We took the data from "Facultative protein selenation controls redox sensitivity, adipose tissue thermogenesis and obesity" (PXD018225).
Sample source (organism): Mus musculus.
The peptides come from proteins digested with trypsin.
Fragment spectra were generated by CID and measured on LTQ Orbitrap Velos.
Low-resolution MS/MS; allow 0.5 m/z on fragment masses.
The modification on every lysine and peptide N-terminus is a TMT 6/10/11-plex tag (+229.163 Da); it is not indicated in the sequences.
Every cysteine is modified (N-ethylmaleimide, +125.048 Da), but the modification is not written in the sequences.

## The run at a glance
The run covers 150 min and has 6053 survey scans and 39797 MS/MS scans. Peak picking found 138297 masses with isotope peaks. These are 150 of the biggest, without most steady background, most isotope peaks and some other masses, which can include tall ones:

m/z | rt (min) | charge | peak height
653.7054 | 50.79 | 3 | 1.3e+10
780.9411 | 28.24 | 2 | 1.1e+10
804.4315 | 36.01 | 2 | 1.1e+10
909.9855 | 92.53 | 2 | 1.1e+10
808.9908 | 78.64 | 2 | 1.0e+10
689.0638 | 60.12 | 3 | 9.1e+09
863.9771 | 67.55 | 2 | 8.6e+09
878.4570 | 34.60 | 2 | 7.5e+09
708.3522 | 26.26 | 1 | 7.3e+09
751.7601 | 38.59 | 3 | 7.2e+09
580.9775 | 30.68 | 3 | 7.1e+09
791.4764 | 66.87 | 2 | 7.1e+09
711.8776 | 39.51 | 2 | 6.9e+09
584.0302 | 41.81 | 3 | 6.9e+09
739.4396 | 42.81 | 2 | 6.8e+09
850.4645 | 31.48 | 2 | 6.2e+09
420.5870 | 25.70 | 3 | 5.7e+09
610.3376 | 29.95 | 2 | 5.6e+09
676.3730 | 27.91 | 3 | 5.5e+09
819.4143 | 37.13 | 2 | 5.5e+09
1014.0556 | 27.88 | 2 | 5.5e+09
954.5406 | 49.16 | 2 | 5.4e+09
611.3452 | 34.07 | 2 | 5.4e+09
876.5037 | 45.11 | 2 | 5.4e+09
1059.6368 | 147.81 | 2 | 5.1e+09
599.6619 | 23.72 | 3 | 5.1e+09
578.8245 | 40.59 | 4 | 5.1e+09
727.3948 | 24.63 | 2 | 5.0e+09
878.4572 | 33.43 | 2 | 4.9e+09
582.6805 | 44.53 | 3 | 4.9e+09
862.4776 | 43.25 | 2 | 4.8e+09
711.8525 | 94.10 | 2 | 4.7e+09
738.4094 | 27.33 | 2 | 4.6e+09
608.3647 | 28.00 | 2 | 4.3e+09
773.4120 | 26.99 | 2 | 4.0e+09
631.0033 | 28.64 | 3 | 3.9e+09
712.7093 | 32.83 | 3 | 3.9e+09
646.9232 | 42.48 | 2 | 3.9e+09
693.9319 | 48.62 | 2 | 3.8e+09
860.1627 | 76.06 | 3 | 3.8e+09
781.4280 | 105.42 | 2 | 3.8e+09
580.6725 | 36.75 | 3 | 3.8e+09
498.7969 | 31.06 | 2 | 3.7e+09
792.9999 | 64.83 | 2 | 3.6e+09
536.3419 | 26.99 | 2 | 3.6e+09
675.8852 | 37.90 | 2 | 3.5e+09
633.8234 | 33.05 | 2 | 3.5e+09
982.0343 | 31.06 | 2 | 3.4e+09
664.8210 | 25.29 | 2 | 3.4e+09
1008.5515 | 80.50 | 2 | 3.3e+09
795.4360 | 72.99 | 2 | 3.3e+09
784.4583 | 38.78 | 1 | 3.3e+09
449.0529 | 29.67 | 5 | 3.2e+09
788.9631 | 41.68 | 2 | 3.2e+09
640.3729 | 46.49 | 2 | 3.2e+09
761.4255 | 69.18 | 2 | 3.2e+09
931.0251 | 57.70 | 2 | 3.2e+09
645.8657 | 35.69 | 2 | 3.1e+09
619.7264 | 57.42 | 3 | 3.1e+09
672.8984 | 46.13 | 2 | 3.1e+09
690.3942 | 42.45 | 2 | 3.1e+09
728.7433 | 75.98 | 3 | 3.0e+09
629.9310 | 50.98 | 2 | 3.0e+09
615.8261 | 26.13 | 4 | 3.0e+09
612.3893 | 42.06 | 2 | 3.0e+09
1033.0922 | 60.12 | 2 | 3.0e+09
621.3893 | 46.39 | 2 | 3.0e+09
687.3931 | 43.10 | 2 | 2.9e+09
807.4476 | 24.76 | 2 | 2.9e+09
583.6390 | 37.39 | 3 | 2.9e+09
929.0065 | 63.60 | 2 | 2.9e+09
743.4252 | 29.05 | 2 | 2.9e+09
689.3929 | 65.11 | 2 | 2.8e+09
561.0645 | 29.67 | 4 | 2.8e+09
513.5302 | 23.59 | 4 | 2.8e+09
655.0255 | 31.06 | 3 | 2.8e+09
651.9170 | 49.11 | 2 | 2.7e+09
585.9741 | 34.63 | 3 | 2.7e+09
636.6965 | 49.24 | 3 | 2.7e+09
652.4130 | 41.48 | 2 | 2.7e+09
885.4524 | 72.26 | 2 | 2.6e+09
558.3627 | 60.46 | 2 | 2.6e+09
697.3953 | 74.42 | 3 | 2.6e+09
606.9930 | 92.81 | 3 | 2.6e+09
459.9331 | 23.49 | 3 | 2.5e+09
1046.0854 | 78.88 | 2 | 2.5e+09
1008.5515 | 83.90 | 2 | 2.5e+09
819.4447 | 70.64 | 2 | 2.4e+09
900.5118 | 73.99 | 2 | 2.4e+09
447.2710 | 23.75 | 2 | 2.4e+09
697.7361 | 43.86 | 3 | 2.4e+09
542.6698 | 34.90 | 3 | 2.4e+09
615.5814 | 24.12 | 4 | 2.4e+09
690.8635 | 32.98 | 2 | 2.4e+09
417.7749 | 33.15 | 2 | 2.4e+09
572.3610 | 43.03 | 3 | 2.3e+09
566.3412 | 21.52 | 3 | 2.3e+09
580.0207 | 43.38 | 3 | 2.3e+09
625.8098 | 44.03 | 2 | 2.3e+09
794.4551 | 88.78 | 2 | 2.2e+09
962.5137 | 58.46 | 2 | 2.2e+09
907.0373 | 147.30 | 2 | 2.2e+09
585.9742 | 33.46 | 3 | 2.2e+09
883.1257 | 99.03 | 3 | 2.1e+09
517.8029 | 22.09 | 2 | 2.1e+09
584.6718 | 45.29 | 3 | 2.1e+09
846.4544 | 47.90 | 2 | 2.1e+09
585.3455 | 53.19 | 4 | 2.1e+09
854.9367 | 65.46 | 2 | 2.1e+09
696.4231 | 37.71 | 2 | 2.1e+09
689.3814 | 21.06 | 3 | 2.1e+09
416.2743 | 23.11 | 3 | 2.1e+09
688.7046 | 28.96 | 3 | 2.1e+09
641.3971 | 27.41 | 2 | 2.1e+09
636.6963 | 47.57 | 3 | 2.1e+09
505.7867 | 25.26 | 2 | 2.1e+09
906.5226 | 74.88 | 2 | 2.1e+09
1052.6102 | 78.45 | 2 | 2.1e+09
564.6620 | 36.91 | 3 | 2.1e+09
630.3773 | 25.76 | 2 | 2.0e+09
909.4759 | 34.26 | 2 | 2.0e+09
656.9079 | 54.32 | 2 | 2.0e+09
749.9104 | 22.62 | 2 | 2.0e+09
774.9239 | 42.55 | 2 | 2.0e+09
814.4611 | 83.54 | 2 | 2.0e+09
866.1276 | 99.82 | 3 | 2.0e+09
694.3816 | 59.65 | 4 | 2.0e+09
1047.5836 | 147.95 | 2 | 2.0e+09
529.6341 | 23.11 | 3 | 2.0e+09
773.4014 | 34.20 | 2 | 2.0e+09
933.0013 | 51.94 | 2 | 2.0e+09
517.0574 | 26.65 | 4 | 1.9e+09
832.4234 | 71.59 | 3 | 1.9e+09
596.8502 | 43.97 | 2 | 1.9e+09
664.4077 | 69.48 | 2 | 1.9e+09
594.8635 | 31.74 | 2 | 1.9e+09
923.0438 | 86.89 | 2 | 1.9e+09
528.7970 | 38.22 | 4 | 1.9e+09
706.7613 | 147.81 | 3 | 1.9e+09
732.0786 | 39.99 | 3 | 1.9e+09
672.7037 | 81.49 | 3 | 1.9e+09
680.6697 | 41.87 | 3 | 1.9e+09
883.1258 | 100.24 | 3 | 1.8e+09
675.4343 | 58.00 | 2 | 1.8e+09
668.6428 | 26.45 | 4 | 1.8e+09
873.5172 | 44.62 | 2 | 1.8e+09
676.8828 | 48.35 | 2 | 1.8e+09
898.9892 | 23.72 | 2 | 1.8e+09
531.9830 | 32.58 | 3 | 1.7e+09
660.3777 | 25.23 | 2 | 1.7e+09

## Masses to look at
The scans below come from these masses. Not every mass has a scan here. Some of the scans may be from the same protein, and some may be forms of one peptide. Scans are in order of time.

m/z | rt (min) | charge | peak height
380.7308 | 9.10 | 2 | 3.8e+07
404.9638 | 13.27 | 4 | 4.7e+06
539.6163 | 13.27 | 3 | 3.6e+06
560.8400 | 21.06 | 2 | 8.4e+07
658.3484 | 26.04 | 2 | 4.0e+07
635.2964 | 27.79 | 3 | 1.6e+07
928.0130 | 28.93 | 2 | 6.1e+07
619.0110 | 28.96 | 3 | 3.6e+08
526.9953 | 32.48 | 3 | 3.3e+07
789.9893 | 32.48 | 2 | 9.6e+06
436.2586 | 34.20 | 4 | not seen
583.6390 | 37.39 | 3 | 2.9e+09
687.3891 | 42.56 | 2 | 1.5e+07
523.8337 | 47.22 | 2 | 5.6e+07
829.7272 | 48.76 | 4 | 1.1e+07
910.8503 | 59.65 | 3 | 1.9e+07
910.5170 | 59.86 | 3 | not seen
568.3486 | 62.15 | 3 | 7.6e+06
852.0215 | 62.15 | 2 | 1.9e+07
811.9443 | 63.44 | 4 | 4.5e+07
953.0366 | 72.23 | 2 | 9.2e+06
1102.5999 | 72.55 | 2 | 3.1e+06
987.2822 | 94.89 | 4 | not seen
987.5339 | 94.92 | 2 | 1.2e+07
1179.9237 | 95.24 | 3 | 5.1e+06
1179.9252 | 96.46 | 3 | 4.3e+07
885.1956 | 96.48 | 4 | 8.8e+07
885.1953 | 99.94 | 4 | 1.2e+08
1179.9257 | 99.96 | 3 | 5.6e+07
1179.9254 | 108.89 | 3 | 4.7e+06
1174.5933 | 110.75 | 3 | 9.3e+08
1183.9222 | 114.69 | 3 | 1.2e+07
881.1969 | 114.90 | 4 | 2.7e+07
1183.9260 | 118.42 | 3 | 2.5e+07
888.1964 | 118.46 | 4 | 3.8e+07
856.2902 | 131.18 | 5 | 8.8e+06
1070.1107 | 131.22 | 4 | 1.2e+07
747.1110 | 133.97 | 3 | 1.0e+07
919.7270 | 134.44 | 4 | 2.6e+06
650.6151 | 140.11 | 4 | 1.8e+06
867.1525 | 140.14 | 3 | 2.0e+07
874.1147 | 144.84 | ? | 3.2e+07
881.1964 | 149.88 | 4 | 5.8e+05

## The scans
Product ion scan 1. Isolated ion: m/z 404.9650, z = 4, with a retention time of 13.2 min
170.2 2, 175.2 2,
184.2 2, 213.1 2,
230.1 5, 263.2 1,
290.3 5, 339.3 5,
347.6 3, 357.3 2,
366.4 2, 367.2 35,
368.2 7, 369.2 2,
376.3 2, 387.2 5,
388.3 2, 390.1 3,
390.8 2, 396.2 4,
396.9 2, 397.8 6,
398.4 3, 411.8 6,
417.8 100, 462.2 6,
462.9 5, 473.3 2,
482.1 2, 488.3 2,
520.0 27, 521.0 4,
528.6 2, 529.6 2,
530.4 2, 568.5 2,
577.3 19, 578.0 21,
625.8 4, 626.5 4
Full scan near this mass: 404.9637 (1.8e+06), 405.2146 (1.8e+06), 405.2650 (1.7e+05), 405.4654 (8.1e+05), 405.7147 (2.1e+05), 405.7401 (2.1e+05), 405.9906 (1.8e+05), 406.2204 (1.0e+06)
Peak assignments:
mz,ion
397.8,y(4)++
462.2,y(5)++ +E
520.0,y(6)++ +D
577.3,y(7)++ +D
625.8,y(8)++ +P
417.8,y(8)+++
367.2,b(1) +H
368.2,b(1) isotope
ID: HPDDEMMKR, 99%
Source protein: Cartilage-associated protein (Crtap, Q9CYD3)

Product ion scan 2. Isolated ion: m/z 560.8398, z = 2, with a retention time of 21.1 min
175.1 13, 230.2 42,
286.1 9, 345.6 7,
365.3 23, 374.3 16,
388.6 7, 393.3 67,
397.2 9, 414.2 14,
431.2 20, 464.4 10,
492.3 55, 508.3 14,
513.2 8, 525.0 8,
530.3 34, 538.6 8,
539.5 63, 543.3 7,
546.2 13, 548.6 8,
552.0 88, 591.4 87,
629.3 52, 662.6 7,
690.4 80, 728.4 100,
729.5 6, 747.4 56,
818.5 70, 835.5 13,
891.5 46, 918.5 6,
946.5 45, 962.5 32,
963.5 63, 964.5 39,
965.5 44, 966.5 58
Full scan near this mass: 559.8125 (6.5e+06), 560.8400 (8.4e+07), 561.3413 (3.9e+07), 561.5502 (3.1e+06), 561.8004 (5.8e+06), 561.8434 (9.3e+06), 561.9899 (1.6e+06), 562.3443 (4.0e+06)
Peak assignments:
mz,ion
175.1,y(1) +R
374.3,y(3) +AQ
431.2,y(4) +G
530.3,y(5) +V
629.3,y(6) +V
728.4,y(7) +V
393.3,b(1) +Y
492.3,b(2) +V
591.4,b(3) +V
690.4,b(4) +V
747.4,b(5) +G
818.5,b(6) +A
946.5,b(7) +Q
286.1,y(2)-NH3
414.2,y(4)-NH3
513.2,y(5)-NH3
365.3,a(1)
464.4,a(2)
918.5,a(7)
552.0,p-H2O++
ID: YVVVGAQR, 99%
Source protein: Transferrin receptor protein 1 (Tfrc, Q62351)

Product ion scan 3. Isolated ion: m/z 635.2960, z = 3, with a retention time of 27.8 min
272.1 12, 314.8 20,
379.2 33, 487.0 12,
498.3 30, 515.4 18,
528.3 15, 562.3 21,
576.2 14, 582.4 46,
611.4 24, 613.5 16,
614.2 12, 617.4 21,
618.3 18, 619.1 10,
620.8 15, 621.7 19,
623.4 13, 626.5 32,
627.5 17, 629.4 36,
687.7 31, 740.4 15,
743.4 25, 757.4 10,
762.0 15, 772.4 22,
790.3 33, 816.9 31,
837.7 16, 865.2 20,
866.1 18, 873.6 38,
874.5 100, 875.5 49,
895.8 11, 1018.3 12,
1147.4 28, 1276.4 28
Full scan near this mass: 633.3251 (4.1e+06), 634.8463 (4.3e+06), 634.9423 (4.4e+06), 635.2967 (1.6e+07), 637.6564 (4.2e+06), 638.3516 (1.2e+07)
Peak assignments:
mz,ion
272.1,y(2) +PR
314.8,y(5)++ +ISR
757.4,y(6) +E
379.2,y(6)++
772.4,y(11)++
562.3,b(3) +MSN
790.3,b(4) +C
1018.3,b(5) +C
1147.4,b(6) +E
1276.4,b(7) +E
816.9,b(10)++ +ISR
865.2,b(11)++ +P
498.3,y(4)-NH3
740.4,y(6)-NH3
515.4,y(4) or y(11)+++
629.4,p-H2O+++
ID: MSNCCEEISRPR, 99%
Source protein: Palmitoyltransferase ZDHHC21 (Zdhhc21, Q9D270)

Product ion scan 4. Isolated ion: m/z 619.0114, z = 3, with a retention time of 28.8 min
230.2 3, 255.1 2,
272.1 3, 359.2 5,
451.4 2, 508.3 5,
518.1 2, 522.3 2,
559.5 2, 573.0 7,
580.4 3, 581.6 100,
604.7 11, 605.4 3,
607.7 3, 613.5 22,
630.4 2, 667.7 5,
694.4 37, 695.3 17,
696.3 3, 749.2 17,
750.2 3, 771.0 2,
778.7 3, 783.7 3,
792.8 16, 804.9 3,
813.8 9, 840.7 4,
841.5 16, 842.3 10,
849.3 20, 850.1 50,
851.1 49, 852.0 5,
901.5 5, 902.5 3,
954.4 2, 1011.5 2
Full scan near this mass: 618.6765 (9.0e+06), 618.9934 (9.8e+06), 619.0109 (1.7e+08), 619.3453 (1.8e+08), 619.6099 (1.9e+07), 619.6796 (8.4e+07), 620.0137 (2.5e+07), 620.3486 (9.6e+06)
Peak assignments:
mz,ion
272.1,y(2) +PR
901.5,y(6)
451.4,y(6)++
581.6,y(8)++ +FL
667.7,y(10)++ +GD
749.2,y(11)++ +Y
359.2,b(1) +E
522.3,b(2) +Y
694.4,b(4) +GD
841.5,b(5) +F
954.4,b(6) +L
1011.5,b(7) +G
792.8,b(10)++ +NTK
604.7,b(9)-H2O++
695.3,b(4) isotope
842.3,b(5) isotope
902.5,y(6) isotope
ID: EYGDFLGNTKPR, 99%
Source protein: Proton-coupled zinc antiporter SLC30A9, mitochondrial (Slc30a9, Q5IRJ6)

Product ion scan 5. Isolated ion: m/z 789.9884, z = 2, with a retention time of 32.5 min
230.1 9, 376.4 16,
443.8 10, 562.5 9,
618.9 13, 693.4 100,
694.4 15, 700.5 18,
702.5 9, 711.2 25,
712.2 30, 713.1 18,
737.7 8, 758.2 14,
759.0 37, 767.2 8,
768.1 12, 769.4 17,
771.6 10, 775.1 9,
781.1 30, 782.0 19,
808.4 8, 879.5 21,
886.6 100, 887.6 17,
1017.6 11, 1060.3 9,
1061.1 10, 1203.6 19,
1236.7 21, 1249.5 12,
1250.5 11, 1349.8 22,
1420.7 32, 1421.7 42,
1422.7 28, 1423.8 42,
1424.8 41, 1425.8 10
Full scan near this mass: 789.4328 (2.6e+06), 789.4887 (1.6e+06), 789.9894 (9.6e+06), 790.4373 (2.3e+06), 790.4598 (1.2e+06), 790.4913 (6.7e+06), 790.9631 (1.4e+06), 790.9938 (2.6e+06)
Peak assignments:
mz,ion
376.4,y(1) +K
562.5,y(2) +W
693.4,y(3) +M
808.4,y(4) +D
879.5,y(5) +A
1236.7,y(6) +K
618.9,y(6)++
700.5,b(2) +IK
771.6,b(3) +A
886.6,b(4) +D
443.8,b(4)++
1017.6,b(5) +M
1203.6,b(6) +W
781.1,p-H2O++
694.4,y(3) isotope
887.6,b(4) isotope
ID: IKADMWK, 99%
Source protein: LETM1 domain-containing protein 1 (Letmd1, Q924L1)

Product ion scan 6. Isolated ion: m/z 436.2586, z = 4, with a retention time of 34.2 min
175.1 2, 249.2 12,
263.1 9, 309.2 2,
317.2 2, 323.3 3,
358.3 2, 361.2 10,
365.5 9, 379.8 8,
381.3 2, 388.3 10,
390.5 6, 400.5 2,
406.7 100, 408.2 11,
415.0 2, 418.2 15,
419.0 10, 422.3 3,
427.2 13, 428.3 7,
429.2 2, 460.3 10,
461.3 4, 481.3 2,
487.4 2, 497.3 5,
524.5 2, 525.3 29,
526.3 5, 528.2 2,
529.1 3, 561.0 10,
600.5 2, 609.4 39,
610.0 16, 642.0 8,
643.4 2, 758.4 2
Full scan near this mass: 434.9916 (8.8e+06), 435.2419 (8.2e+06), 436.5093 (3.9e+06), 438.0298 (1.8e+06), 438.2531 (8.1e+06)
Peak assignments:
mz,ion
175.1,y(1) +R
361.2,y(3) +SV
460.3,y(4) +V
487.4,y(8)++
561.0,y(9)++ +F
609.4,y(10)++ +P
406.7,y(10)+++
388.3,b(2) +TG
525.3,b(3) +H
263.1,b(3)++
642.0,b(9)++
600.5,y(10)-H2O++
497.3,a(3)
461.3,y(4) isotope
526.3,b(3) isotope
ID: TGHPFRFPLVSVR, 99%
Source protein: FAD synthase (Flad1, Q8R123)

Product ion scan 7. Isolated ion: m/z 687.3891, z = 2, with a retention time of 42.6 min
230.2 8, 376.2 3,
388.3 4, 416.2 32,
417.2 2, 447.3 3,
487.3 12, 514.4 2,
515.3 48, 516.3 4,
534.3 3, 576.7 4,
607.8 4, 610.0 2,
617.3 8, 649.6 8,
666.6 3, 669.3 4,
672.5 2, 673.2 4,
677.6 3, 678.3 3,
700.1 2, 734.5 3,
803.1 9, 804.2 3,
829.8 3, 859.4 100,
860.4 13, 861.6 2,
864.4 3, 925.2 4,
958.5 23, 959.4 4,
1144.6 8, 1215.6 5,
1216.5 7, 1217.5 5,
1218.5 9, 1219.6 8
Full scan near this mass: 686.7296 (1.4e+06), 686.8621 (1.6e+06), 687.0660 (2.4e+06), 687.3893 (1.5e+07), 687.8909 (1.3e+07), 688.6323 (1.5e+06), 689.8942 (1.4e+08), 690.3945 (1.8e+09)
Peak assignments:
mz,ion
376.2,y(1) +K
447.3,y(2) +A
534.3,y(3) +S
859.4,y(5) +PC
958.5,y(6) +V
416.2,b(1) +W
515.3,b(2) +V
388.3,a(1)
487.3,a(2)
678.3,p-H2O++
417.2,b(1) isotope
860.4,y(5) isotope
959.4,y(6) isotope
ID: WVPCSAK, 98%
Source protein: Dynein axonemal assembly factor 10 (Dnaaf10, Q8BGF3)

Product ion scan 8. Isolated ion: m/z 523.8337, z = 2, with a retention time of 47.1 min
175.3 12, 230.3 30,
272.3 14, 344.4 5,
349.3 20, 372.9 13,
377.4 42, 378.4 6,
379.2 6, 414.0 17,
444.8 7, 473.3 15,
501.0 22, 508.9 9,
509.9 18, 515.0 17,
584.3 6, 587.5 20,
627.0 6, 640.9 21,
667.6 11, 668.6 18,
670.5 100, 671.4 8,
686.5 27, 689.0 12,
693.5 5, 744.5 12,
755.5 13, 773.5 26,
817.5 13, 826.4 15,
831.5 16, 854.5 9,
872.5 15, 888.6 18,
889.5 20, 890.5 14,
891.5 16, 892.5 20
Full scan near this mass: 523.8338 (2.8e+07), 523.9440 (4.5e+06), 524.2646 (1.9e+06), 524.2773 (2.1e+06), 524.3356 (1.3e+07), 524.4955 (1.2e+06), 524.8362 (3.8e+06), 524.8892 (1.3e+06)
Peak assignments:
mz,ion
175.3,y(1) +R
670.5,y(6)
377.4,b(1) +F
587.5,b(3) +PL
686.5,b(4) +V
773.5,b(5) +S
872.5,b(6) +V
344.4,y(3)-NH3
755.5,b(5)-H2O
854.5,b(6)-H2O
349.3,a(1)
515.0,p-H2O++
378.4,b(1) isotope
671.4,y(6) isotope
ID: FPLVSVR, 98%
Source protein: FAD synthase (Flad1, Q8R123)

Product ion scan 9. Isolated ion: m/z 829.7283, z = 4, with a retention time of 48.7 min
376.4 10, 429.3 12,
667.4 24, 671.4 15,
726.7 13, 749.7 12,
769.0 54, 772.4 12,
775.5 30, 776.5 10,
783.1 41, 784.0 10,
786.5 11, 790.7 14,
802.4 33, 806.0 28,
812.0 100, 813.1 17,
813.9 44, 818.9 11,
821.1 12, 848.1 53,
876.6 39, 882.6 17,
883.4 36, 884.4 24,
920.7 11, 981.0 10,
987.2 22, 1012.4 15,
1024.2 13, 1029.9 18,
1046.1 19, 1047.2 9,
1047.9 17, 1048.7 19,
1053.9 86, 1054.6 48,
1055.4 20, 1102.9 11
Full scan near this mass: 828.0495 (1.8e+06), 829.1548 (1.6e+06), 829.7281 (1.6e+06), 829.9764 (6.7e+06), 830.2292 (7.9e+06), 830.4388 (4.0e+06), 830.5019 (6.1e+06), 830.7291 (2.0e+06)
Peak assignments:
mz,ion
376.4,y(1) +K
775.5,y(5)
726.7,y(9)++
783.1,y(10)++ +L
769.0,y(15)+++
812.0,y(16)+++ +E
882.6,y(18)+++ +PD
920.7,y(19)+++ +N
987.2,y(21)+++ +AQ
429.3,b(2) +QA
671.4,b(4) +QN
883.4,b(6) +PD
1012.4,b(7) +E
818.9,b(11)++
876.6,b(12)++ +D
848.1,b(17)+++
981.0,b(21)+++ or y(21)-H2O+++
776.5,y(5) isotope
884.4,b(6) isotope
ID: QAQNPDEGPKLDLGFKDGQTIK, 99%
Source protein: Adaptin ear-binding coat-associated protein 2 (Necap2, Q9D1J1)

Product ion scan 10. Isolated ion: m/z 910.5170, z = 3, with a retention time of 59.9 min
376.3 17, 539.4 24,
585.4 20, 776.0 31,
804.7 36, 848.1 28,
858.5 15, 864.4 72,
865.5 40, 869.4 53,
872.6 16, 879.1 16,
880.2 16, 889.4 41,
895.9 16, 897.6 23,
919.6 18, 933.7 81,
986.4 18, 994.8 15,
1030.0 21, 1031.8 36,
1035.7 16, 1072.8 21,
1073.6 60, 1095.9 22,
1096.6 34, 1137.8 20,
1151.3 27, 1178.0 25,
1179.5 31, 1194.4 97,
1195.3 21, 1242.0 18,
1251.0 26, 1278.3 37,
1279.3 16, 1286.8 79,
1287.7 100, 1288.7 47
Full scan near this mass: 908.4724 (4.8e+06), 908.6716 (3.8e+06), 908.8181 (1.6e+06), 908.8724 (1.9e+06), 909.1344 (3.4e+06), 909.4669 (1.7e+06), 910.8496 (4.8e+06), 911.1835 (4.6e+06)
Peak assignments:
mz,ion
376.3,y(1) +K
539.4,y(2) +Y
864.4,y(5) +PVE
1179.5,y(8) +GEE
848.1,y(11)++ +SAK
986.4,y(13)++ +LY
1030.0,y(14)++ +S
1072.8,y(15)++ +S
1137.8,y(16)++ +E
1194.4,y(17)++ +L
585.4,b(3) +ILE
872.6,b(6) +SSL
1035.7,b(7) +Y
776.0,b(10)++ +SAK
869.4,b(12)++ +GE
933.7,b(13)++ +E
1031.8,b(15)++ +PV
1095.9,b(16)++ +E
1178.0,b(17)++ +Y
804.7,y(10)++ or b(11)++
865.5,y(5) isotope
ID: ILESSLYSAKGEEPVEYK, 99%
Source protein: Integrin alpha-5 (Itga5, P11688)

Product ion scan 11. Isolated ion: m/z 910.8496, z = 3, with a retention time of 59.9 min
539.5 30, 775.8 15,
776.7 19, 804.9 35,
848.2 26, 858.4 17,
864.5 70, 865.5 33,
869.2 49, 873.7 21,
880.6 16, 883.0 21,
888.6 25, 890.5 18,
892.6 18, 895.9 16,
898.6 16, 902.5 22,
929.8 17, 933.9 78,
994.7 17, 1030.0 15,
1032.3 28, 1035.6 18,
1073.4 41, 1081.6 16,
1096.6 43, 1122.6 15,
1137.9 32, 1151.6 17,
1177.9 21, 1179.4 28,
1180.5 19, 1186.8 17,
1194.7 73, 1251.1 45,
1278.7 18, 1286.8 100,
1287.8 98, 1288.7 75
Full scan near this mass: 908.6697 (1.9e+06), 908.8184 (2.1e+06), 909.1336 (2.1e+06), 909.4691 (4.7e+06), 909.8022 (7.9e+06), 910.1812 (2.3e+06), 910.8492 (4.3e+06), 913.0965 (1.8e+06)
Peak assignments:
mz,ion
539.5,y(2) +YK
864.5,y(5) +PVE
1179.4,y(8) +GEE
848.2,y(11)++ +SAK
929.8,y(12)++ +Y
1030.0,y(14)++ +SL
1073.4,y(15)++ +S
1137.9,y(16)++ +E
1035.6,b(7)
775.8,b(10)++ +SAK
869.2,b(12)++ +GE
933.9,b(13)++ +E
1177.9,b(17)++
804.9,y(10)++ or b(11)++
1122.6,y(7) or b(8)
865.5,y(5) isotope
1180.5,y(8) isotope
ID: ILESSLYSAKGEEPVEYK picked at isotope +1, 99%
Source protein: Integrin alpha-5 (Itga5, P11688)

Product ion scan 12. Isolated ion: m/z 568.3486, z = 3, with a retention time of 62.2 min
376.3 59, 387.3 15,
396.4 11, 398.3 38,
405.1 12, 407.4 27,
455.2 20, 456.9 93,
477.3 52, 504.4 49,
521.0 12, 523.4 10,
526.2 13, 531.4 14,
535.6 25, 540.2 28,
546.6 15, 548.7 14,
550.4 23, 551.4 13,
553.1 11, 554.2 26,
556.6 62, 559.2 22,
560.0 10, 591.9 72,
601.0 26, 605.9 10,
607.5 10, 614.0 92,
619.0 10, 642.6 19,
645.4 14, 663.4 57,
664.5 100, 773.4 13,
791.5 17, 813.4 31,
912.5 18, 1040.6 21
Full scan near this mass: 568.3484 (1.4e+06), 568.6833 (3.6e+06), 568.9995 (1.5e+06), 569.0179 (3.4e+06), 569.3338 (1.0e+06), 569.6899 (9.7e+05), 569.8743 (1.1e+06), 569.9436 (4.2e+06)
Peak assignments:
mz,ion
376.3,y(1) +K
477.3,y(2) +T
663.4,y(3) +W
791.5,y(4) +Q
396.4,y(4)++
813.4,b(6)
407.4,b(6)++
912.5,b(7) +V
456.9,b(7)++
1040.6,b(8) +Q
521.0,b(8)++
614.0,b(9)++ +W
664.5,b(10)++ +T
645.4,y(3)-H2O
773.4,y(4)-H2O
398.3,b(6)-H2O++
ID: LQVATAVQWTK, 99%
Source protein: Integrin alpha-5 (Itga5, P11688)

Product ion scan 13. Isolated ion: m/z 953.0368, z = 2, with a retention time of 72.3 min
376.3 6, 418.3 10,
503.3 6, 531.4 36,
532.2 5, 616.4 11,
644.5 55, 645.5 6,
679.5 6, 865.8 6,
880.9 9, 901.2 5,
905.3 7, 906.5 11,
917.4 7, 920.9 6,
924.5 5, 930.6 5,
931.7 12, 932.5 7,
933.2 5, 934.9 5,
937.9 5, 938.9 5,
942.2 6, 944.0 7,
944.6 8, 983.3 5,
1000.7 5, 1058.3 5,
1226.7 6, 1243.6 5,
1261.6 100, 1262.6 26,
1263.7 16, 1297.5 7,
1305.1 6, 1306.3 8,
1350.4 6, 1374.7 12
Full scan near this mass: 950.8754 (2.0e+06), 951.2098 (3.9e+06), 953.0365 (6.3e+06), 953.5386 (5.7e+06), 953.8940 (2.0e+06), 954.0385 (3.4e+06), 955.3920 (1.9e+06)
Peak assignments:
mz,ion
376.3,y(1) +K
679.5,y(4) +ATM
906.5,y(6) +NI
1261.6,y(9) +PEE
1374.7,y(10) +I
418.3,b(2) +GM
531.4,b(3) +L
644.5,b(4) +I
1226.7,b(9)
503.3,a(3)
616.4,a(4)
944.0,p-H2O++
532.2,b(3) isotope
645.5,b(4) isotope
1262.6,y(9) isotope
ID: GMLIPEENIATMK, 99%
Source protein: BTB/POZ domain-containing protein 9 (Btbd9, Q8C726)

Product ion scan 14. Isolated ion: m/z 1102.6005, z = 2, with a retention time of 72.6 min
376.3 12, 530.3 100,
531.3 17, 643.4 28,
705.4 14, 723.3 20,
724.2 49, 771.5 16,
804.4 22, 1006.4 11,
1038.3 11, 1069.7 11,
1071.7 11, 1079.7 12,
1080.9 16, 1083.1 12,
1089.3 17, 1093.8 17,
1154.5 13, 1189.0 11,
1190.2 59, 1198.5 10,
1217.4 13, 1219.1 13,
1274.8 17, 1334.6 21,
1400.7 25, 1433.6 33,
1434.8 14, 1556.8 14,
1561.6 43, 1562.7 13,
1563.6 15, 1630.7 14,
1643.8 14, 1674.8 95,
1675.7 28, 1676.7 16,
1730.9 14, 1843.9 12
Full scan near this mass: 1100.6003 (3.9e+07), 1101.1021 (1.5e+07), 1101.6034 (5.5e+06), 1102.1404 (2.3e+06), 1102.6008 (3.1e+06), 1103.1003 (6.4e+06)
Peak assignments:
mz,ion
376.3,y(1) +K
530.3,y(3) +PG
643.4,y(4) +L
771.5,y(5) +Q
1071.7,y(8) +SNV
1400.7,y(10) +CT
1556.8,y(12) +GV
1643.8,y(13) +S
1730.9,y(14) +S
1843.9,y(15) +L
705.4,b(5)
804.4,b(6) +V
1334.6,b(10)
1433.6,b(11) +V
1561.6,b(12) +Q
1674.8,b(13) +L
1093.8,p-H2O++
531.3,y(3) isotope
1434.8,b(11) isotope
1562.7,b(12) isotope
1675.7,b(13) isotope
ID: MLSSGVCTSNVQLPGK, 99%
Source protein: Retinol dehydrogenase 11 (Rdh11, Q9QYF1)

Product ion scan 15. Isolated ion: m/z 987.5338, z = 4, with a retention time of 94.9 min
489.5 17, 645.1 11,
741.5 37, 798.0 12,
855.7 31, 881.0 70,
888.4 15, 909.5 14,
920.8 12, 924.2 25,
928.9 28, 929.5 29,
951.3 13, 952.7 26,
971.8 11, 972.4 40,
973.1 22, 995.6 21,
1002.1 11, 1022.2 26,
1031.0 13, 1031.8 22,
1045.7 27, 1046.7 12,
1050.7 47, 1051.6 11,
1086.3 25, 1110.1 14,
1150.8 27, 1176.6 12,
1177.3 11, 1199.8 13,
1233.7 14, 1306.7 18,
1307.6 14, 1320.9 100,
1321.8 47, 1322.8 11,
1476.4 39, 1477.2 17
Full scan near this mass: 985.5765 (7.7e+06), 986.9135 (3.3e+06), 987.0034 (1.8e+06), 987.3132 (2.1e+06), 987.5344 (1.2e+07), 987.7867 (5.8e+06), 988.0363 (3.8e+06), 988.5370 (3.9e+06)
Peak assignments:
mz,ion
741.5,y(12)++
798.0,y(13)++ +L
855.7,y(14)++ +D
928.9,y(15)++ +F
972.4,y(16)++ +S
1022.2,y(17)++ +V
1050.7,y(18)++ +G
1086.3,y(19)++ +A
1150.8,y(20)++ +E
1320.9,y(24)++
881.0,y(24)+++
1476.4,y(27)++ +PTL
995.6,b(7)
1306.7,b(10) +PTL
888.4,b(15)++
924.2,b(16)++ +A
952.7,b(17)++ +G
1002.1,b(18)++ +V
1045.7,b(19)++ +S
1176.6,b(21)++ +FD
1110.1,b(20)-H2O++
1307.6,b(10) isotope
ID: SHILESVPTLPGSVEAGVSFDLPAQADTLHSANK picked at isotope +1, 90%
Source protein: WASH complex subunit 2 (Washc2, Q6PGL7)

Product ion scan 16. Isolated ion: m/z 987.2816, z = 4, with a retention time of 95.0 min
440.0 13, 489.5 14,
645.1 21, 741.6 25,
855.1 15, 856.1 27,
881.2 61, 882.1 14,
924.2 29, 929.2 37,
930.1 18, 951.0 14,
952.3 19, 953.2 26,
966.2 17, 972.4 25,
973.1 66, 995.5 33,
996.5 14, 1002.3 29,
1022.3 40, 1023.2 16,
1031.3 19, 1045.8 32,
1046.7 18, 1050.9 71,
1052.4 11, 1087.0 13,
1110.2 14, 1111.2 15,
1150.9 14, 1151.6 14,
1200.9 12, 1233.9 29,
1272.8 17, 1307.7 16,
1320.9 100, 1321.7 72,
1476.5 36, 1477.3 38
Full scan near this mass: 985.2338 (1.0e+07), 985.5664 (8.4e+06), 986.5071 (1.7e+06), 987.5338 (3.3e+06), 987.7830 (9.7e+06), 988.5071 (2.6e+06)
Peak assignments:
mz,ion
741.6,y(12)++
929.2,y(15)++ +FDL
1022.3,y(17)++ +VS
1050.9,y(18)++ +G
1150.9,y(20)++ +EA
1320.9,y(24)++
881.2,y(24)+++
1476.5,y(27)++ +PTL
995.5,b(7)
924.2,b(16)++
1002.3,b(18)++ +GV
1045.8,b(19)++ +S
1110.2,b(20)-H2O++
952.3,y(26)+++ or b(17)++
996.5,b(7) isotope
ID: SHILESVPTLPGSVEAGVSFDLPAQADTLHSANK, 90%
Source protein: WASH complex subunit 2 (Washc2, Q6PGL7)

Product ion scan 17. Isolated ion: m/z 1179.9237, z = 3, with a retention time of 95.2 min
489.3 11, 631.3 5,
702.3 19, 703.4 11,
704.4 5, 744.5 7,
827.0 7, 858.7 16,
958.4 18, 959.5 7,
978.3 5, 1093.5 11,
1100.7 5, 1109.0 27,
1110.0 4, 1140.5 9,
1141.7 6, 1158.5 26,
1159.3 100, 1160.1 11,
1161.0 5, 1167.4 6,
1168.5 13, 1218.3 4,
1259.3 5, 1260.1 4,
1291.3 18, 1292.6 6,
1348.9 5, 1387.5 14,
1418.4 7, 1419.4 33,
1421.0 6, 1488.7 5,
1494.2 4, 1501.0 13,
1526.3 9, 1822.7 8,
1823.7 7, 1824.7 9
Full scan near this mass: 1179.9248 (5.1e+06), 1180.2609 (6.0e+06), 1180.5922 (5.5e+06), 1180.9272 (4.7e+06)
Peak assignments:
mz,ion
702.3,y(6)
1822.7,y(15)
1167.4,y(18)++ +PGK
489.3,b(3) +SGD
631.3,b(5) +AA
744.5,b(6) +I
958.4,b(8) +VD
858.7,b(13)++
1158.5,y(18)-H2O++
1159.3,y(18)-NH3++
959.5,b(8) isotope
1823.7,y(15) isotope
ID: SGDAAIVDM(ox)VPGKPMCVESFSDYPPLGR, 90%
Source protein: Elongation factor 1-alpha 1 (Eef1a1, P10126)

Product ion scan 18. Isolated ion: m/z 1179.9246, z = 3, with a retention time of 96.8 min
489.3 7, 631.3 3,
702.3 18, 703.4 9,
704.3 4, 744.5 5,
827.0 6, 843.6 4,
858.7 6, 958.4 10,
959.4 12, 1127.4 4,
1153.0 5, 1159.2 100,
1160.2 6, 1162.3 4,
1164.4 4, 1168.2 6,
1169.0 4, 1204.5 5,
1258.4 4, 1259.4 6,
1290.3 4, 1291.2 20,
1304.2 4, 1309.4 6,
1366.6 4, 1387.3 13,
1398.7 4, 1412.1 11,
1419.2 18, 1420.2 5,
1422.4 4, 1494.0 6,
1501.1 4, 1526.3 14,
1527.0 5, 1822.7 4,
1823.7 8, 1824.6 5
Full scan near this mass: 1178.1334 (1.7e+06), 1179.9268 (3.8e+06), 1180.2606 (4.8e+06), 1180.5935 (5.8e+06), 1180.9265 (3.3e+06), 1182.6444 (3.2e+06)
The same precursor as scan 17, but 2 min later. Shared peaks include that scan's b(3), b(5), b(6), b(8), b(13)++, y(6) and y(15).
Peak assignments:
mz,ion
702.3,y(6)
1366.6,y(12)
1822.7,y(15) +PMC
489.3,b(3) +SGD
631.3,b(5) +AA
744.5,b(6) +I
843.6,b(7) +V
958.4,b(8) +D
1204.5,b(10) +M(ox)V
858.7,b(13)++ +PGK
703.4,y(6) isotope
ID: SGDAAIVDM(ox)VPGKPMCVESFSDYPPLGR, 90%
Source protein: Elongation factor 1-alpha 1 (Eef1a1, P10126)

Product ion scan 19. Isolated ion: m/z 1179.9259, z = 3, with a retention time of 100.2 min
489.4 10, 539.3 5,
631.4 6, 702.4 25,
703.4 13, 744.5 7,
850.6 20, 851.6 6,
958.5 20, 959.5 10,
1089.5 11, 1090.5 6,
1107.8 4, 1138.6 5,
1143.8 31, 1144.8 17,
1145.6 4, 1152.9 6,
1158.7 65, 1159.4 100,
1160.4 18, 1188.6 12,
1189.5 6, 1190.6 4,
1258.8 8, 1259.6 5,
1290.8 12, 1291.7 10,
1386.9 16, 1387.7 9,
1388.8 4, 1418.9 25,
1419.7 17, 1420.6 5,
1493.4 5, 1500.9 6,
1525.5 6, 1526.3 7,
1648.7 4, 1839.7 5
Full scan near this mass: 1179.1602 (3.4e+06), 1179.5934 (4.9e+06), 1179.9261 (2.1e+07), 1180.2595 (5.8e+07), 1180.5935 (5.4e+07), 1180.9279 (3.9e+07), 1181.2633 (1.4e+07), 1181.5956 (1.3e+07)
Same precursor as scan 18, but 3 min later. A modification may sit on another residue here, which would move the fragments between the two sites. Shared peaks include that scan's b(3), b(5), b(6), b(8) and y(6).
Peak assignments:
mz,ion
539.3,y(5)
702.4,y(6) +Y
1138.6,y(10)
1290.8,y(20)++
1525.5,y(25)++
489.4,b(3) +SGD
631.4,b(5) +AA
744.5,b(6) +I
958.5,b(8) +VD
1089.5,b(9) +M
1188.6,b(10) +V
850.6,b(13)++ +PGK
1418.9,b(22)++
703.4,y(6) isotope
959.5,b(8) isotope
1090.5,b(9) isotope
1189.5,b(10) isotope
ID: SGDAAIVDMVPGKPM(ox)CVESFSDYPPLGR, 90%
Source protein: Elongation factor 1-alpha 1 (Eef1a1, P10126)

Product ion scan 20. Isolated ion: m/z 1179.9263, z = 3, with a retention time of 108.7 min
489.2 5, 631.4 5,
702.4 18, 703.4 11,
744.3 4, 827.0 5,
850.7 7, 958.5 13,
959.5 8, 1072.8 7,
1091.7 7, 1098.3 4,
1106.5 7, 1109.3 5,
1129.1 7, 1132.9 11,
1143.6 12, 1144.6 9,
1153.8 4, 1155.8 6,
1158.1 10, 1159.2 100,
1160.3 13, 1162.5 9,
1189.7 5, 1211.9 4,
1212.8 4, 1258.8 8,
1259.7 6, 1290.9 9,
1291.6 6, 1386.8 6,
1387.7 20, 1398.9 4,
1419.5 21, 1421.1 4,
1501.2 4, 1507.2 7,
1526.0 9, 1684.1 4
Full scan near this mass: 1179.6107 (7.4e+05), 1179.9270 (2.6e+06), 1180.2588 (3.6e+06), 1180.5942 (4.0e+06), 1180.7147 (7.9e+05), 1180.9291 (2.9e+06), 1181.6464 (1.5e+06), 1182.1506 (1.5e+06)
The same precursor as scan 19, but 8 min later. Shared peaks include scan 19's b(3), b(5), b(6), b(8), b(13)++, y(6) and y(20)++.
Peak assignments:
mz,ion
702.4,y(6)
1290.9,y(20)++
489.2,b(3) +SGD
631.4,b(5) +AA
744.3,b(6) +I
958.5,b(8) +VD
850.7,b(13)++
703.4,y(6) isotope
959.5,b(8) isotope
ID: SGDAAIVDMVPGKPM(ox)CVESFSDYPPLGR, 60%; SGDAAIVDM(ox)VPGKPMCVESFSDYPPLGR, 25%
The peaks do not settle the modification site.
Source protein: Elongation factor 1-alpha 1 (Eef1a1, P10126)

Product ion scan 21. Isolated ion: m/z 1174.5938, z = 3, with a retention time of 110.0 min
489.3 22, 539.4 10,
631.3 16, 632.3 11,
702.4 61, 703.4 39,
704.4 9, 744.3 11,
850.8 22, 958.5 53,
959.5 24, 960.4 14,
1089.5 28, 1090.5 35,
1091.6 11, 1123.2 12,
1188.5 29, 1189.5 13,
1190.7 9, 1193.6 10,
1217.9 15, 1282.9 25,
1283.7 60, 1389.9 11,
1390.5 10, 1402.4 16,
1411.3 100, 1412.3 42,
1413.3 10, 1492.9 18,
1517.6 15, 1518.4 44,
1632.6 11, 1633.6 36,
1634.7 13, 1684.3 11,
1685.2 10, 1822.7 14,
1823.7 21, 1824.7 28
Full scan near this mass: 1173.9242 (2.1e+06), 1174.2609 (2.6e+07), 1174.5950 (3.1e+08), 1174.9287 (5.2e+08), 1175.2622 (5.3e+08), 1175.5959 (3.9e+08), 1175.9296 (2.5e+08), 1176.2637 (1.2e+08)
Compared with scan 17, this peptide measures about 15.99 Da lighter. Shared peaks include that scan's b(3), b(5), b(6), b(8), y(6) and y(15). Moved by the same mass, divided by the ion's charge: scan 17's b(13)++ to 850.8.
Peak assignments:
mz,ion
539.4,y(5)
702.4,y(6) +Y
1822.7,y(15)
1090.5,y(16)++ +K
1282.9,y(20)++
1389.9,y(22)++ +VD
1517.6,y(25)++ +AAI
489.3,b(3) +SGD
631.3,b(5) +AA
744.3,b(6) +I
958.5,b(8) +VD
1089.5,b(9) +M
1188.5,b(10) +V
850.8,b(13)++ +PGK
959.5,b(8) isotope
1189.5,b(10) isotope
ID: SGDAAIVDMVPGKPMCVESFSDYPPLGR, 90%
Source protein: Elongation factor 1-alpha 1 (Eef1a1, P10126)

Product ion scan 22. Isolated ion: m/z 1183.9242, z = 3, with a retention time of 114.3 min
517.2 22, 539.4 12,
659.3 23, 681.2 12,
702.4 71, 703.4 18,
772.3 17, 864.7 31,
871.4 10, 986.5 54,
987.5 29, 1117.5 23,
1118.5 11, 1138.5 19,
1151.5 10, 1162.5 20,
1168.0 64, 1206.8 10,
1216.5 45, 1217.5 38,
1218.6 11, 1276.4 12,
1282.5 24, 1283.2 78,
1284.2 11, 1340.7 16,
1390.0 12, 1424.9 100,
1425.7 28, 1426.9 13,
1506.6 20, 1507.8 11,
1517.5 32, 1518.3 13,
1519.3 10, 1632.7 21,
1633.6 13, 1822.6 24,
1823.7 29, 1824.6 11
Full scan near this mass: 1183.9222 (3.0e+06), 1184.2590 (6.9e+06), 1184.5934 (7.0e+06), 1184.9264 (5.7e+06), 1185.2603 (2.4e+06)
Peak assignments:
mz,ion
539.4,y(5)
702.4,y(6) +Y
1138.5,y(10)
1168.0,y(18)++
1282.5,y(20)++ +MV
1390.0,y(22)++ +VD
1517.5,y(25)++ +AAI
517.2,b(3) +S(fo)GD
659.3,b(5) +AA
772.3,b(6) +I
871.4,b(7) +V
986.5,b(8) +D
1117.5,b(9) +M
1216.5,b(10) +V
864.7,b(13)++ +PGK
1206.8,b(18)++
1424.9,b(22)++
1506.6,b(23)++ +Y
703.4,y(6) isotope
987.5,b(8) isotope
1118.5,b(9) isotope
1217.5,b(10) isotope
ID: S(fo)GDAAIVDMVPGKPMCVESFSDYPPLGR, 40%; something else, 60%
Source protein: Elongation factor 1-alpha 1 (Eef1a1, P10126), if the peptide is right

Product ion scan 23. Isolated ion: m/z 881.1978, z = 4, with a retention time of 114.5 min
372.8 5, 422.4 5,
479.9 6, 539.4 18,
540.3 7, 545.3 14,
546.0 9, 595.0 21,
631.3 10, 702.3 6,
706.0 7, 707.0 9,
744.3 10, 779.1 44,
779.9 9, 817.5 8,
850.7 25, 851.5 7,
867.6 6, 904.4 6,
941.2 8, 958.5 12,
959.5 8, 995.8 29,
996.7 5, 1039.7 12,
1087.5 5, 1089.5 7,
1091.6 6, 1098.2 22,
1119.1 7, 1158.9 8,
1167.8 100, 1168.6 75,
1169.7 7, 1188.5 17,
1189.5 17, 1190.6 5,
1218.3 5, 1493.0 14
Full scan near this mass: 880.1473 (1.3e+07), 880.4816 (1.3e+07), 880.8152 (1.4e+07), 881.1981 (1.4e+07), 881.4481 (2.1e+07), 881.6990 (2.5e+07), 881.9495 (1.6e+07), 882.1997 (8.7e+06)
Same neutral mass as scan 21, at another charge, but 5 min later. Shared peaks include scan 21's b(5), b(6), b(8), b(9), b(10), b(13)++, y(5) and y(6).
Peak assignments:
mz,ion
539.4,y(5)
702.3,y(6) +Y
817.5,y(7) +D
904.4,y(8) +S
1167.8,y(18)++
779.1,y(18)+++
631.3,b(5)
744.3,b(6) +I
372.8,b(6)++
958.5,b(8) +VD
479.9,b(8)++
1089.5,b(9) +M
545.3,b(9)++
1188.5,b(10) +V
595.0,b(10)++
850.7,b(13)++ +PGK
540.3,y(5) isotope
959.5,b(8) isotope
ID: SGDAAIVDMVPGKPMCVESFSDYPPLGR, 90%
Source protein: Elongation factor 1-alpha 1 (Eef1a1, P10126)

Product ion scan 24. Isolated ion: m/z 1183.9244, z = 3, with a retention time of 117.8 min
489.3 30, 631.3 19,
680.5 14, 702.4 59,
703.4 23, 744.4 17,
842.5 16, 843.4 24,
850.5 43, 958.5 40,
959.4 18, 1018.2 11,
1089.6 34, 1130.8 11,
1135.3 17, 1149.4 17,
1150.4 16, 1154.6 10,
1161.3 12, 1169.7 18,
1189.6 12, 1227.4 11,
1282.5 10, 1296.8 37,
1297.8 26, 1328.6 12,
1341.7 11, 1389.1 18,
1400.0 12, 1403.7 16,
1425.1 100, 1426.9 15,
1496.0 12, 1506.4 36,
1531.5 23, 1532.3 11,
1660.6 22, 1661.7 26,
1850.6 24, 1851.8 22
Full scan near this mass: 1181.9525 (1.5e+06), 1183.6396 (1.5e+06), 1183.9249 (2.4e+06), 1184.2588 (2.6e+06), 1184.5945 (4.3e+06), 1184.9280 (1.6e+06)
Peak assignments:
mz,ion
702.4,y(6)
1296.8,y(20)++
1403.7,y(22)++ +VD
1496.0,y(24)++ +AI
1531.5,y(25)++ +A
489.3,b(3) +SGD
631.3,b(5) +AA
744.4,b(6) +I
843.4,b(7) +V
958.5,b(8) +D
1089.6,b(9) +M
850.5,b(13)++
1425.1,b(22)++
1506.4,b(23)++ +Y
1227.4,b(19)-H2O++
703.4,y(6) isotope
959.4,b(8) isotope
ID: SGDAAIVDMVPGKPMCVESFS(fo)DYPPLGR, 20%; SGDAAIVDMVPGKPMCVES(fo)FSDYPPLGR, 20%; something else, 60%
The peaks do not settle the modification site.
Source protein: Elongation factor 1-alpha 1 (Eef1a1, P10126), if the peptide is right

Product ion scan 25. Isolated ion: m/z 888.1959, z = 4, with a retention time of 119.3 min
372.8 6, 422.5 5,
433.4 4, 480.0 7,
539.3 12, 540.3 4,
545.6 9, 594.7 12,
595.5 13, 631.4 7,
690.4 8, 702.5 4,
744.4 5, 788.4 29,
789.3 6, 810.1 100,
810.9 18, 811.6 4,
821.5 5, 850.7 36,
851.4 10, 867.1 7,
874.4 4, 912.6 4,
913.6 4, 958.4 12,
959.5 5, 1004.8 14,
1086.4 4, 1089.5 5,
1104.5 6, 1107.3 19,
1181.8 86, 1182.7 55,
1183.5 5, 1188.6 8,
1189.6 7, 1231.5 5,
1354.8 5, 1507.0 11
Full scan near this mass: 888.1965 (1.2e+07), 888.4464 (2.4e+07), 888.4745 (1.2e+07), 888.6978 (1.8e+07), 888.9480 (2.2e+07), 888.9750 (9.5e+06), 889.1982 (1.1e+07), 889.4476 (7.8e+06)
Peak assignments:
mz,ion
539.3,y(5)
702.5,y(6) +Y
1104.5,y(16)++
1181.8,y(18)++ +PG
788.4,y(18)+++
631.4,b(5)
744.4,b(6) +I
958.4,b(8) +VD
1089.5,b(9) +M
545.6,b(9)++
1188.6,b(10) +V
594.7,b(10)++
850.7,b(13)++ +PGK
959.5,b(8) isotope
1189.6,b(10) isotope
ID: SGDAAIVDMVPGKPMCVESFS(fo)DYPPLGR, 25%; SGDAAIVDMVPGKPMCVES(fo)FSDYPPLGR, 15%; something else, 60%
The peaks do not settle the modification site.
Source protein: Elongation factor 1-alpha 1 (Eef1a1, P10126), if the peptide is right

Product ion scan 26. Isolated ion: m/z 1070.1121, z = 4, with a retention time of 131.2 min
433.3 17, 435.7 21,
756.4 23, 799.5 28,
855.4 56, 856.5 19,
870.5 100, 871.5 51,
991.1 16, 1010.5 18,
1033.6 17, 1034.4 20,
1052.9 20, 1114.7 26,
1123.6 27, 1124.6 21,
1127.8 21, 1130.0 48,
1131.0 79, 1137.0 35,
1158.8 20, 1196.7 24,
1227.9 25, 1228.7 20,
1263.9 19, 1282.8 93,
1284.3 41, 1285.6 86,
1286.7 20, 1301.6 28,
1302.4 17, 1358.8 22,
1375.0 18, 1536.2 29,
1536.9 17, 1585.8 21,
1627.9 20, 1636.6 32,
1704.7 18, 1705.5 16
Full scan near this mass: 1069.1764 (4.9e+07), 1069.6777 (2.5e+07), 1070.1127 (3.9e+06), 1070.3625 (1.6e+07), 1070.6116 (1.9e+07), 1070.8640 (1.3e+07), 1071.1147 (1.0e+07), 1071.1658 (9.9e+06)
Peak assignments:
mz,ion
433.3,y(2) +GK
870.5,y(7)
435.7,y(7)++
1358.8,y(24)++
1127.8,y(30)+++
1123.6,b(9)
1130.0,b(19)++
1227.9,b(21)++ +PV
1284.3,b(22)++ +I
1536.2,b(27)++
1585.8,b(28)++ +V
1704.7,b(30)++ +TH
1137.0,b(30)+++
1282.8,b(35)+++
756.4,y(6)-NH3 or a(6)
1010.5,b(8) or y(18)++
871.5,y(7) isotope
1124.6,b(9) isotope
ID: LGGVNNILLPQGRPPVFQQPVIFLGADVTHPPAGDGK, 90%
Source protein: Protein argonaute-2 (Ago2, Q8CJG0)

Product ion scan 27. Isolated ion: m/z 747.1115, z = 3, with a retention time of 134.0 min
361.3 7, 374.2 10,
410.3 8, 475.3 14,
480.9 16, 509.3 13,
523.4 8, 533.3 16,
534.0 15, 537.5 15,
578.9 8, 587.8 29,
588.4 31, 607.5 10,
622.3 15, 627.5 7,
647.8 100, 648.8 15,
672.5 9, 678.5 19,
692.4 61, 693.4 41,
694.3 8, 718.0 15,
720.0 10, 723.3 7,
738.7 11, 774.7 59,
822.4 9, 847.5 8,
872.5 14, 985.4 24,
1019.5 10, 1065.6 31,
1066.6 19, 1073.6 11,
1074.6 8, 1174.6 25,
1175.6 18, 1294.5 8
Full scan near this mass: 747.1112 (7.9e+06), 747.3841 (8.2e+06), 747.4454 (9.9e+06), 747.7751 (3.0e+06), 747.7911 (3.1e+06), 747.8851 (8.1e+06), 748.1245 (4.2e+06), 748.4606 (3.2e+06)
Peak assignments:
mz,ion
692.4,y(6)
1065.6,y(9) +PYL
533.3,y(9)++
847.5,b(6)
480.9,b(7)++ +L
1073.6,b(8) +L
537.5,b(8)++
1174.6,b(9) +T
587.8,b(9)++
718.0,b(11)++ +PY
774.7,b(12)++ +L
578.9,b(9)-H2O++
627.5,b(10)-H2O++
672.5,a(5)
1066.6,y(9) isotope
1074.6,b(8) isotope
1175.6,b(9) isotope
ID: ALSQAM(ox)LLTPYLPPPLLR, 60%; something else, 40%
Source protein: LETM1 domain-containing protein 1 (Letmd1, Q924L1), if the peptide is right

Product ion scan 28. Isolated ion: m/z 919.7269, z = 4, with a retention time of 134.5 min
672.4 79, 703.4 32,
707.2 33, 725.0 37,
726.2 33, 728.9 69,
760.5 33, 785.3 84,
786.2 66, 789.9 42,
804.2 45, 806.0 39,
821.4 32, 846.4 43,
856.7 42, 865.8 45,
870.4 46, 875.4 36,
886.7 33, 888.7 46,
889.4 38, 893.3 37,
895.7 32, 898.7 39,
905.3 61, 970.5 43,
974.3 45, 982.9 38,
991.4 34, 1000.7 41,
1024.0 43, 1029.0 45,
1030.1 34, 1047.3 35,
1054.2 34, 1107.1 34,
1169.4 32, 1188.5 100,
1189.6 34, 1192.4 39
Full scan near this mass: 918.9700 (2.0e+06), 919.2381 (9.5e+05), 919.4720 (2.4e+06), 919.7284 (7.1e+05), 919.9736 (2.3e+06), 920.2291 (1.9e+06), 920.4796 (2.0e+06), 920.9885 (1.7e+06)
Peak assignments: no ion series assigned
ID: no reliable match

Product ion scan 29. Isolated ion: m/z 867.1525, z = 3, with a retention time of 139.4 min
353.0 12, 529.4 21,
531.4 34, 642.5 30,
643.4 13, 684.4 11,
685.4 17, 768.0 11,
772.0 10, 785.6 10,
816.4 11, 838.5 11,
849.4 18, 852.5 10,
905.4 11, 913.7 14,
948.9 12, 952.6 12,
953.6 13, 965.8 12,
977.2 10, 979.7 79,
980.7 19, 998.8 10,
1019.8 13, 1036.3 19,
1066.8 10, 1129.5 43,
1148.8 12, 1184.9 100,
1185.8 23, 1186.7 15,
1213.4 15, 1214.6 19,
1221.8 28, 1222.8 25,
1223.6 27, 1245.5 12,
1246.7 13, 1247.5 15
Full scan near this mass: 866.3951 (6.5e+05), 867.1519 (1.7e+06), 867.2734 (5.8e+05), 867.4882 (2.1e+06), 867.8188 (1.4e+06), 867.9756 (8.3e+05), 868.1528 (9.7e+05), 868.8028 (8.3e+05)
Peak assignments:
mz,ion
353.0,y(4)++
531.4,y(7)++ +LED
1247.5,y(9) +AD
768.0,y(11)++ +TW
979.7,y(15)++
1036.3,y(16)++ +L
1129.5,y(17)++ +W
529.4,b(2) +LW
642.5,b(3) +L
838.5,b(5) +PV
952.6,b(6) +N
948.9,b(14)++
1184.9,b(16)++ +KD
1213.4,b(17)++ +G
1148.8,b(8)-H2O
643.4,b(3) isotope
ID: LWLPVNLTWADLEDKDGR, 99%
Source protein: Ceramide synthase 2 (Cers2, Q924Z4)

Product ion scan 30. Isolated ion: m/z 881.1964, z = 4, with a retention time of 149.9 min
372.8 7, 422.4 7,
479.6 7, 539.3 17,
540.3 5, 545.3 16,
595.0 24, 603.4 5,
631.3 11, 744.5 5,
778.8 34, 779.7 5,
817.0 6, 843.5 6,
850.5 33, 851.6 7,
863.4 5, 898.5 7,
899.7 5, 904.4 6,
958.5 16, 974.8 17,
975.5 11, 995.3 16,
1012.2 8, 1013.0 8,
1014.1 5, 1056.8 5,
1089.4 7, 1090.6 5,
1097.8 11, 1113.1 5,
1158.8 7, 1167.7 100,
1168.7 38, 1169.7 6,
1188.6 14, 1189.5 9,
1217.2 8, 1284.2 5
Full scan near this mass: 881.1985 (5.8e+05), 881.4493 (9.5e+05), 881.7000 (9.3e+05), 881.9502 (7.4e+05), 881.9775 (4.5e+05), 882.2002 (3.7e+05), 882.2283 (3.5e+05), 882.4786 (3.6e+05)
The same neutral mass as scan 21, in a different charge state, but 40 min later. Recurring here: scan 21's b(5), b(6), b(8), b(9), b(10), b(13)++ and y(5).
Peak assignments:
mz,ion
539.3,y(5)
904.4,y(8) +SDY
863.4,y(14)++
1167.7,y(18)++
778.8,y(18)+++
1217.2,y(19)++ +V
1012.2,y(25)+++
631.3,b(5)
744.5,b(6) +I
843.5,b(7) +V
958.5,b(8) +D
1089.4,b(9) +M
545.3,b(9)++
1188.6,b(10) +V
595.0,b(10)++
850.5,b(13)++ +PGK
540.3,y(5) isotope
1189.5,b(10) isotope
ID: SGDAAIVDMVPGKPMCVESFSDYPPLGR, 90%
Source protein: Elongation factor 1-alpha 1 (Eef1a1, P10126)

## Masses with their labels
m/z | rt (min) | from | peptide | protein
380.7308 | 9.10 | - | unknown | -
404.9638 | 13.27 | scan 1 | HPDDEMMKR | Crtap
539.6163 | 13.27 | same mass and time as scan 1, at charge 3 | HPDDEMMKR | Crtap
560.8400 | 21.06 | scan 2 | YVVVGAQR | Tfrc
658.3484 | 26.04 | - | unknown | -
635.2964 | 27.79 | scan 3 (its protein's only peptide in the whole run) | MSNCCEEISRPR | Zdhhc21 (rests on one peptide)
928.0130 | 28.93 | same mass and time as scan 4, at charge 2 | EYGDFLGNTKPR | Slc30a9
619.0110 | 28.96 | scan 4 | EYGDFLGNTKPR | Slc30a9
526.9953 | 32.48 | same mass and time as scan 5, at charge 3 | IKADMWK | Letmd1
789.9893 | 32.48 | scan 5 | IKADMWK | Letmd1
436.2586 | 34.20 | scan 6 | TGHPFRFPLVSVR | Flad1
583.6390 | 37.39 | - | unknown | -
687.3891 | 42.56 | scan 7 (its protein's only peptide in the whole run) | WVPCSAK | Dnaaf10 (rests on one peptide)
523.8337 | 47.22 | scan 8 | FPLVSVR | Flad1
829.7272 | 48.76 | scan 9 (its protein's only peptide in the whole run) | QAQNPDEGPKLDLGFKDGQTIK | Necap2 (rests on one peptide)
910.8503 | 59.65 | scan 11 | ILESSLYSAKGEEPVEYK picked at isotope +1 | Itga5
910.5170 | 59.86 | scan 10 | ILESSLYSAKGEEPVEYK | Itga5
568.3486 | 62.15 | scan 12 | LQVATAVQWTK | Itga5
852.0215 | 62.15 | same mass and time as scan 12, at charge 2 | LQVATAVQWTK | Itga5
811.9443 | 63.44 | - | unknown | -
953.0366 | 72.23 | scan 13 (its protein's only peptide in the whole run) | GMLIPEENIATMK | Btbd9 (rests on one peptide)
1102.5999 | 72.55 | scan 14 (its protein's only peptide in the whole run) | MLSSGVCTSNVQLPGK | Rdh11 (rests on one peptide)
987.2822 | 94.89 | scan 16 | SHILESVPTLPGSVEAGVSFDLPAQADTLHSANK | Washc2
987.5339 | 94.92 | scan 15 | SHILESVPTLPGSVEAGVSFDLPAQADTLHSANK picked at isotope +1 | Washc2
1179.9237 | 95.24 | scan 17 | SGDAAIVDM(ox)VPGKPMCVESFSDYPPLGR | Eef1a1
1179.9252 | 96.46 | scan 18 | SGDAAIVDM(ox)VPGKPMCVESFSDYPPLGR | Eef1a1
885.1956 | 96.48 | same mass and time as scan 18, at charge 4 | SGDAAIVDM(ox)VPGKPMCVESFSDYPPLGR | Eef1a1
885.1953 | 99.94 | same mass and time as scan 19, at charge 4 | SGDAAIVDMVPGKPM(ox)CVESFSDYPPLGR | Eef1a1
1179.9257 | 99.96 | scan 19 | SGDAAIVDMVPGKPM(ox)CVESFSDYPPLGR | Eef1a1
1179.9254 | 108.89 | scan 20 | SGDAAIVDMVPGKPM(ox)CVESFSDYPPLGR (site uncertain) | Eef1a1
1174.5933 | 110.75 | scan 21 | SGDAAIVDMVPGKPMCVESFSDYPPLGR | Eef1a1
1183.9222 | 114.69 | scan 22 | S(fo)GDAAIVDMVPGKPMCVESFSDYPPLGR (only a guess) | Eef1a1, if the peptide is right
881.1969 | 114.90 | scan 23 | SGDAAIVDMVPGKPMCVESFSDYPPLGR | Eef1a1
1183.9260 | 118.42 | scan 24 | SGDAAIVDMVPGKPMCVESFS(fo)DYPPLGR (only a guess) | Eef1a1, if the peptide is right
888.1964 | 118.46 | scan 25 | SGDAAIVDMVPGKPMCVESFS(fo)DYPPLGR (only a guess) | Eef1a1, if the peptide is right
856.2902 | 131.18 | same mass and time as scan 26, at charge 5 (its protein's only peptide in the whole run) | LGGVNNILLPQGRPPVFQQPVIFLGADVTHPPAGDGK | Ago2 (rests on one peptide)
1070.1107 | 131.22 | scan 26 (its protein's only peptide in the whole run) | LGGVNNILLPQGRPPVFQQPVIFLGADVTHPPAGDGK | Ago2 (rests on one peptide)
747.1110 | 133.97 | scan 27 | ALSQAM(ox)LLTPYLPPPLLR (uncertain) | Letmd1, if the peptide is right
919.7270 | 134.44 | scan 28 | unknown | -
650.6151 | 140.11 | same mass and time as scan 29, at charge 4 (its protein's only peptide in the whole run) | LWLPVNLTWADLEDKDGR | Cers2 (rests on one peptide)
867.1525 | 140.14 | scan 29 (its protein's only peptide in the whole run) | LWLPVNLTWADLEDKDGR | Cers2 (rests on one peptide)
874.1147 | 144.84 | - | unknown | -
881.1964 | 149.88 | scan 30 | SGDAAIVDMVPGKPMCVESFSDYPPLGR | Eef1a1

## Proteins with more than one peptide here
- Scans 6 and 8: 2 peptides of FAD synthase (Flad1, Q8R123). These scans cover residues 142-154 of its 492 residues.
- Scans 10, 11 and 12: 2 peptides of Integrin alpha-5 (Itga5, P11688). These scans cover residues 123-140 and 984-994 of its 1053 residues.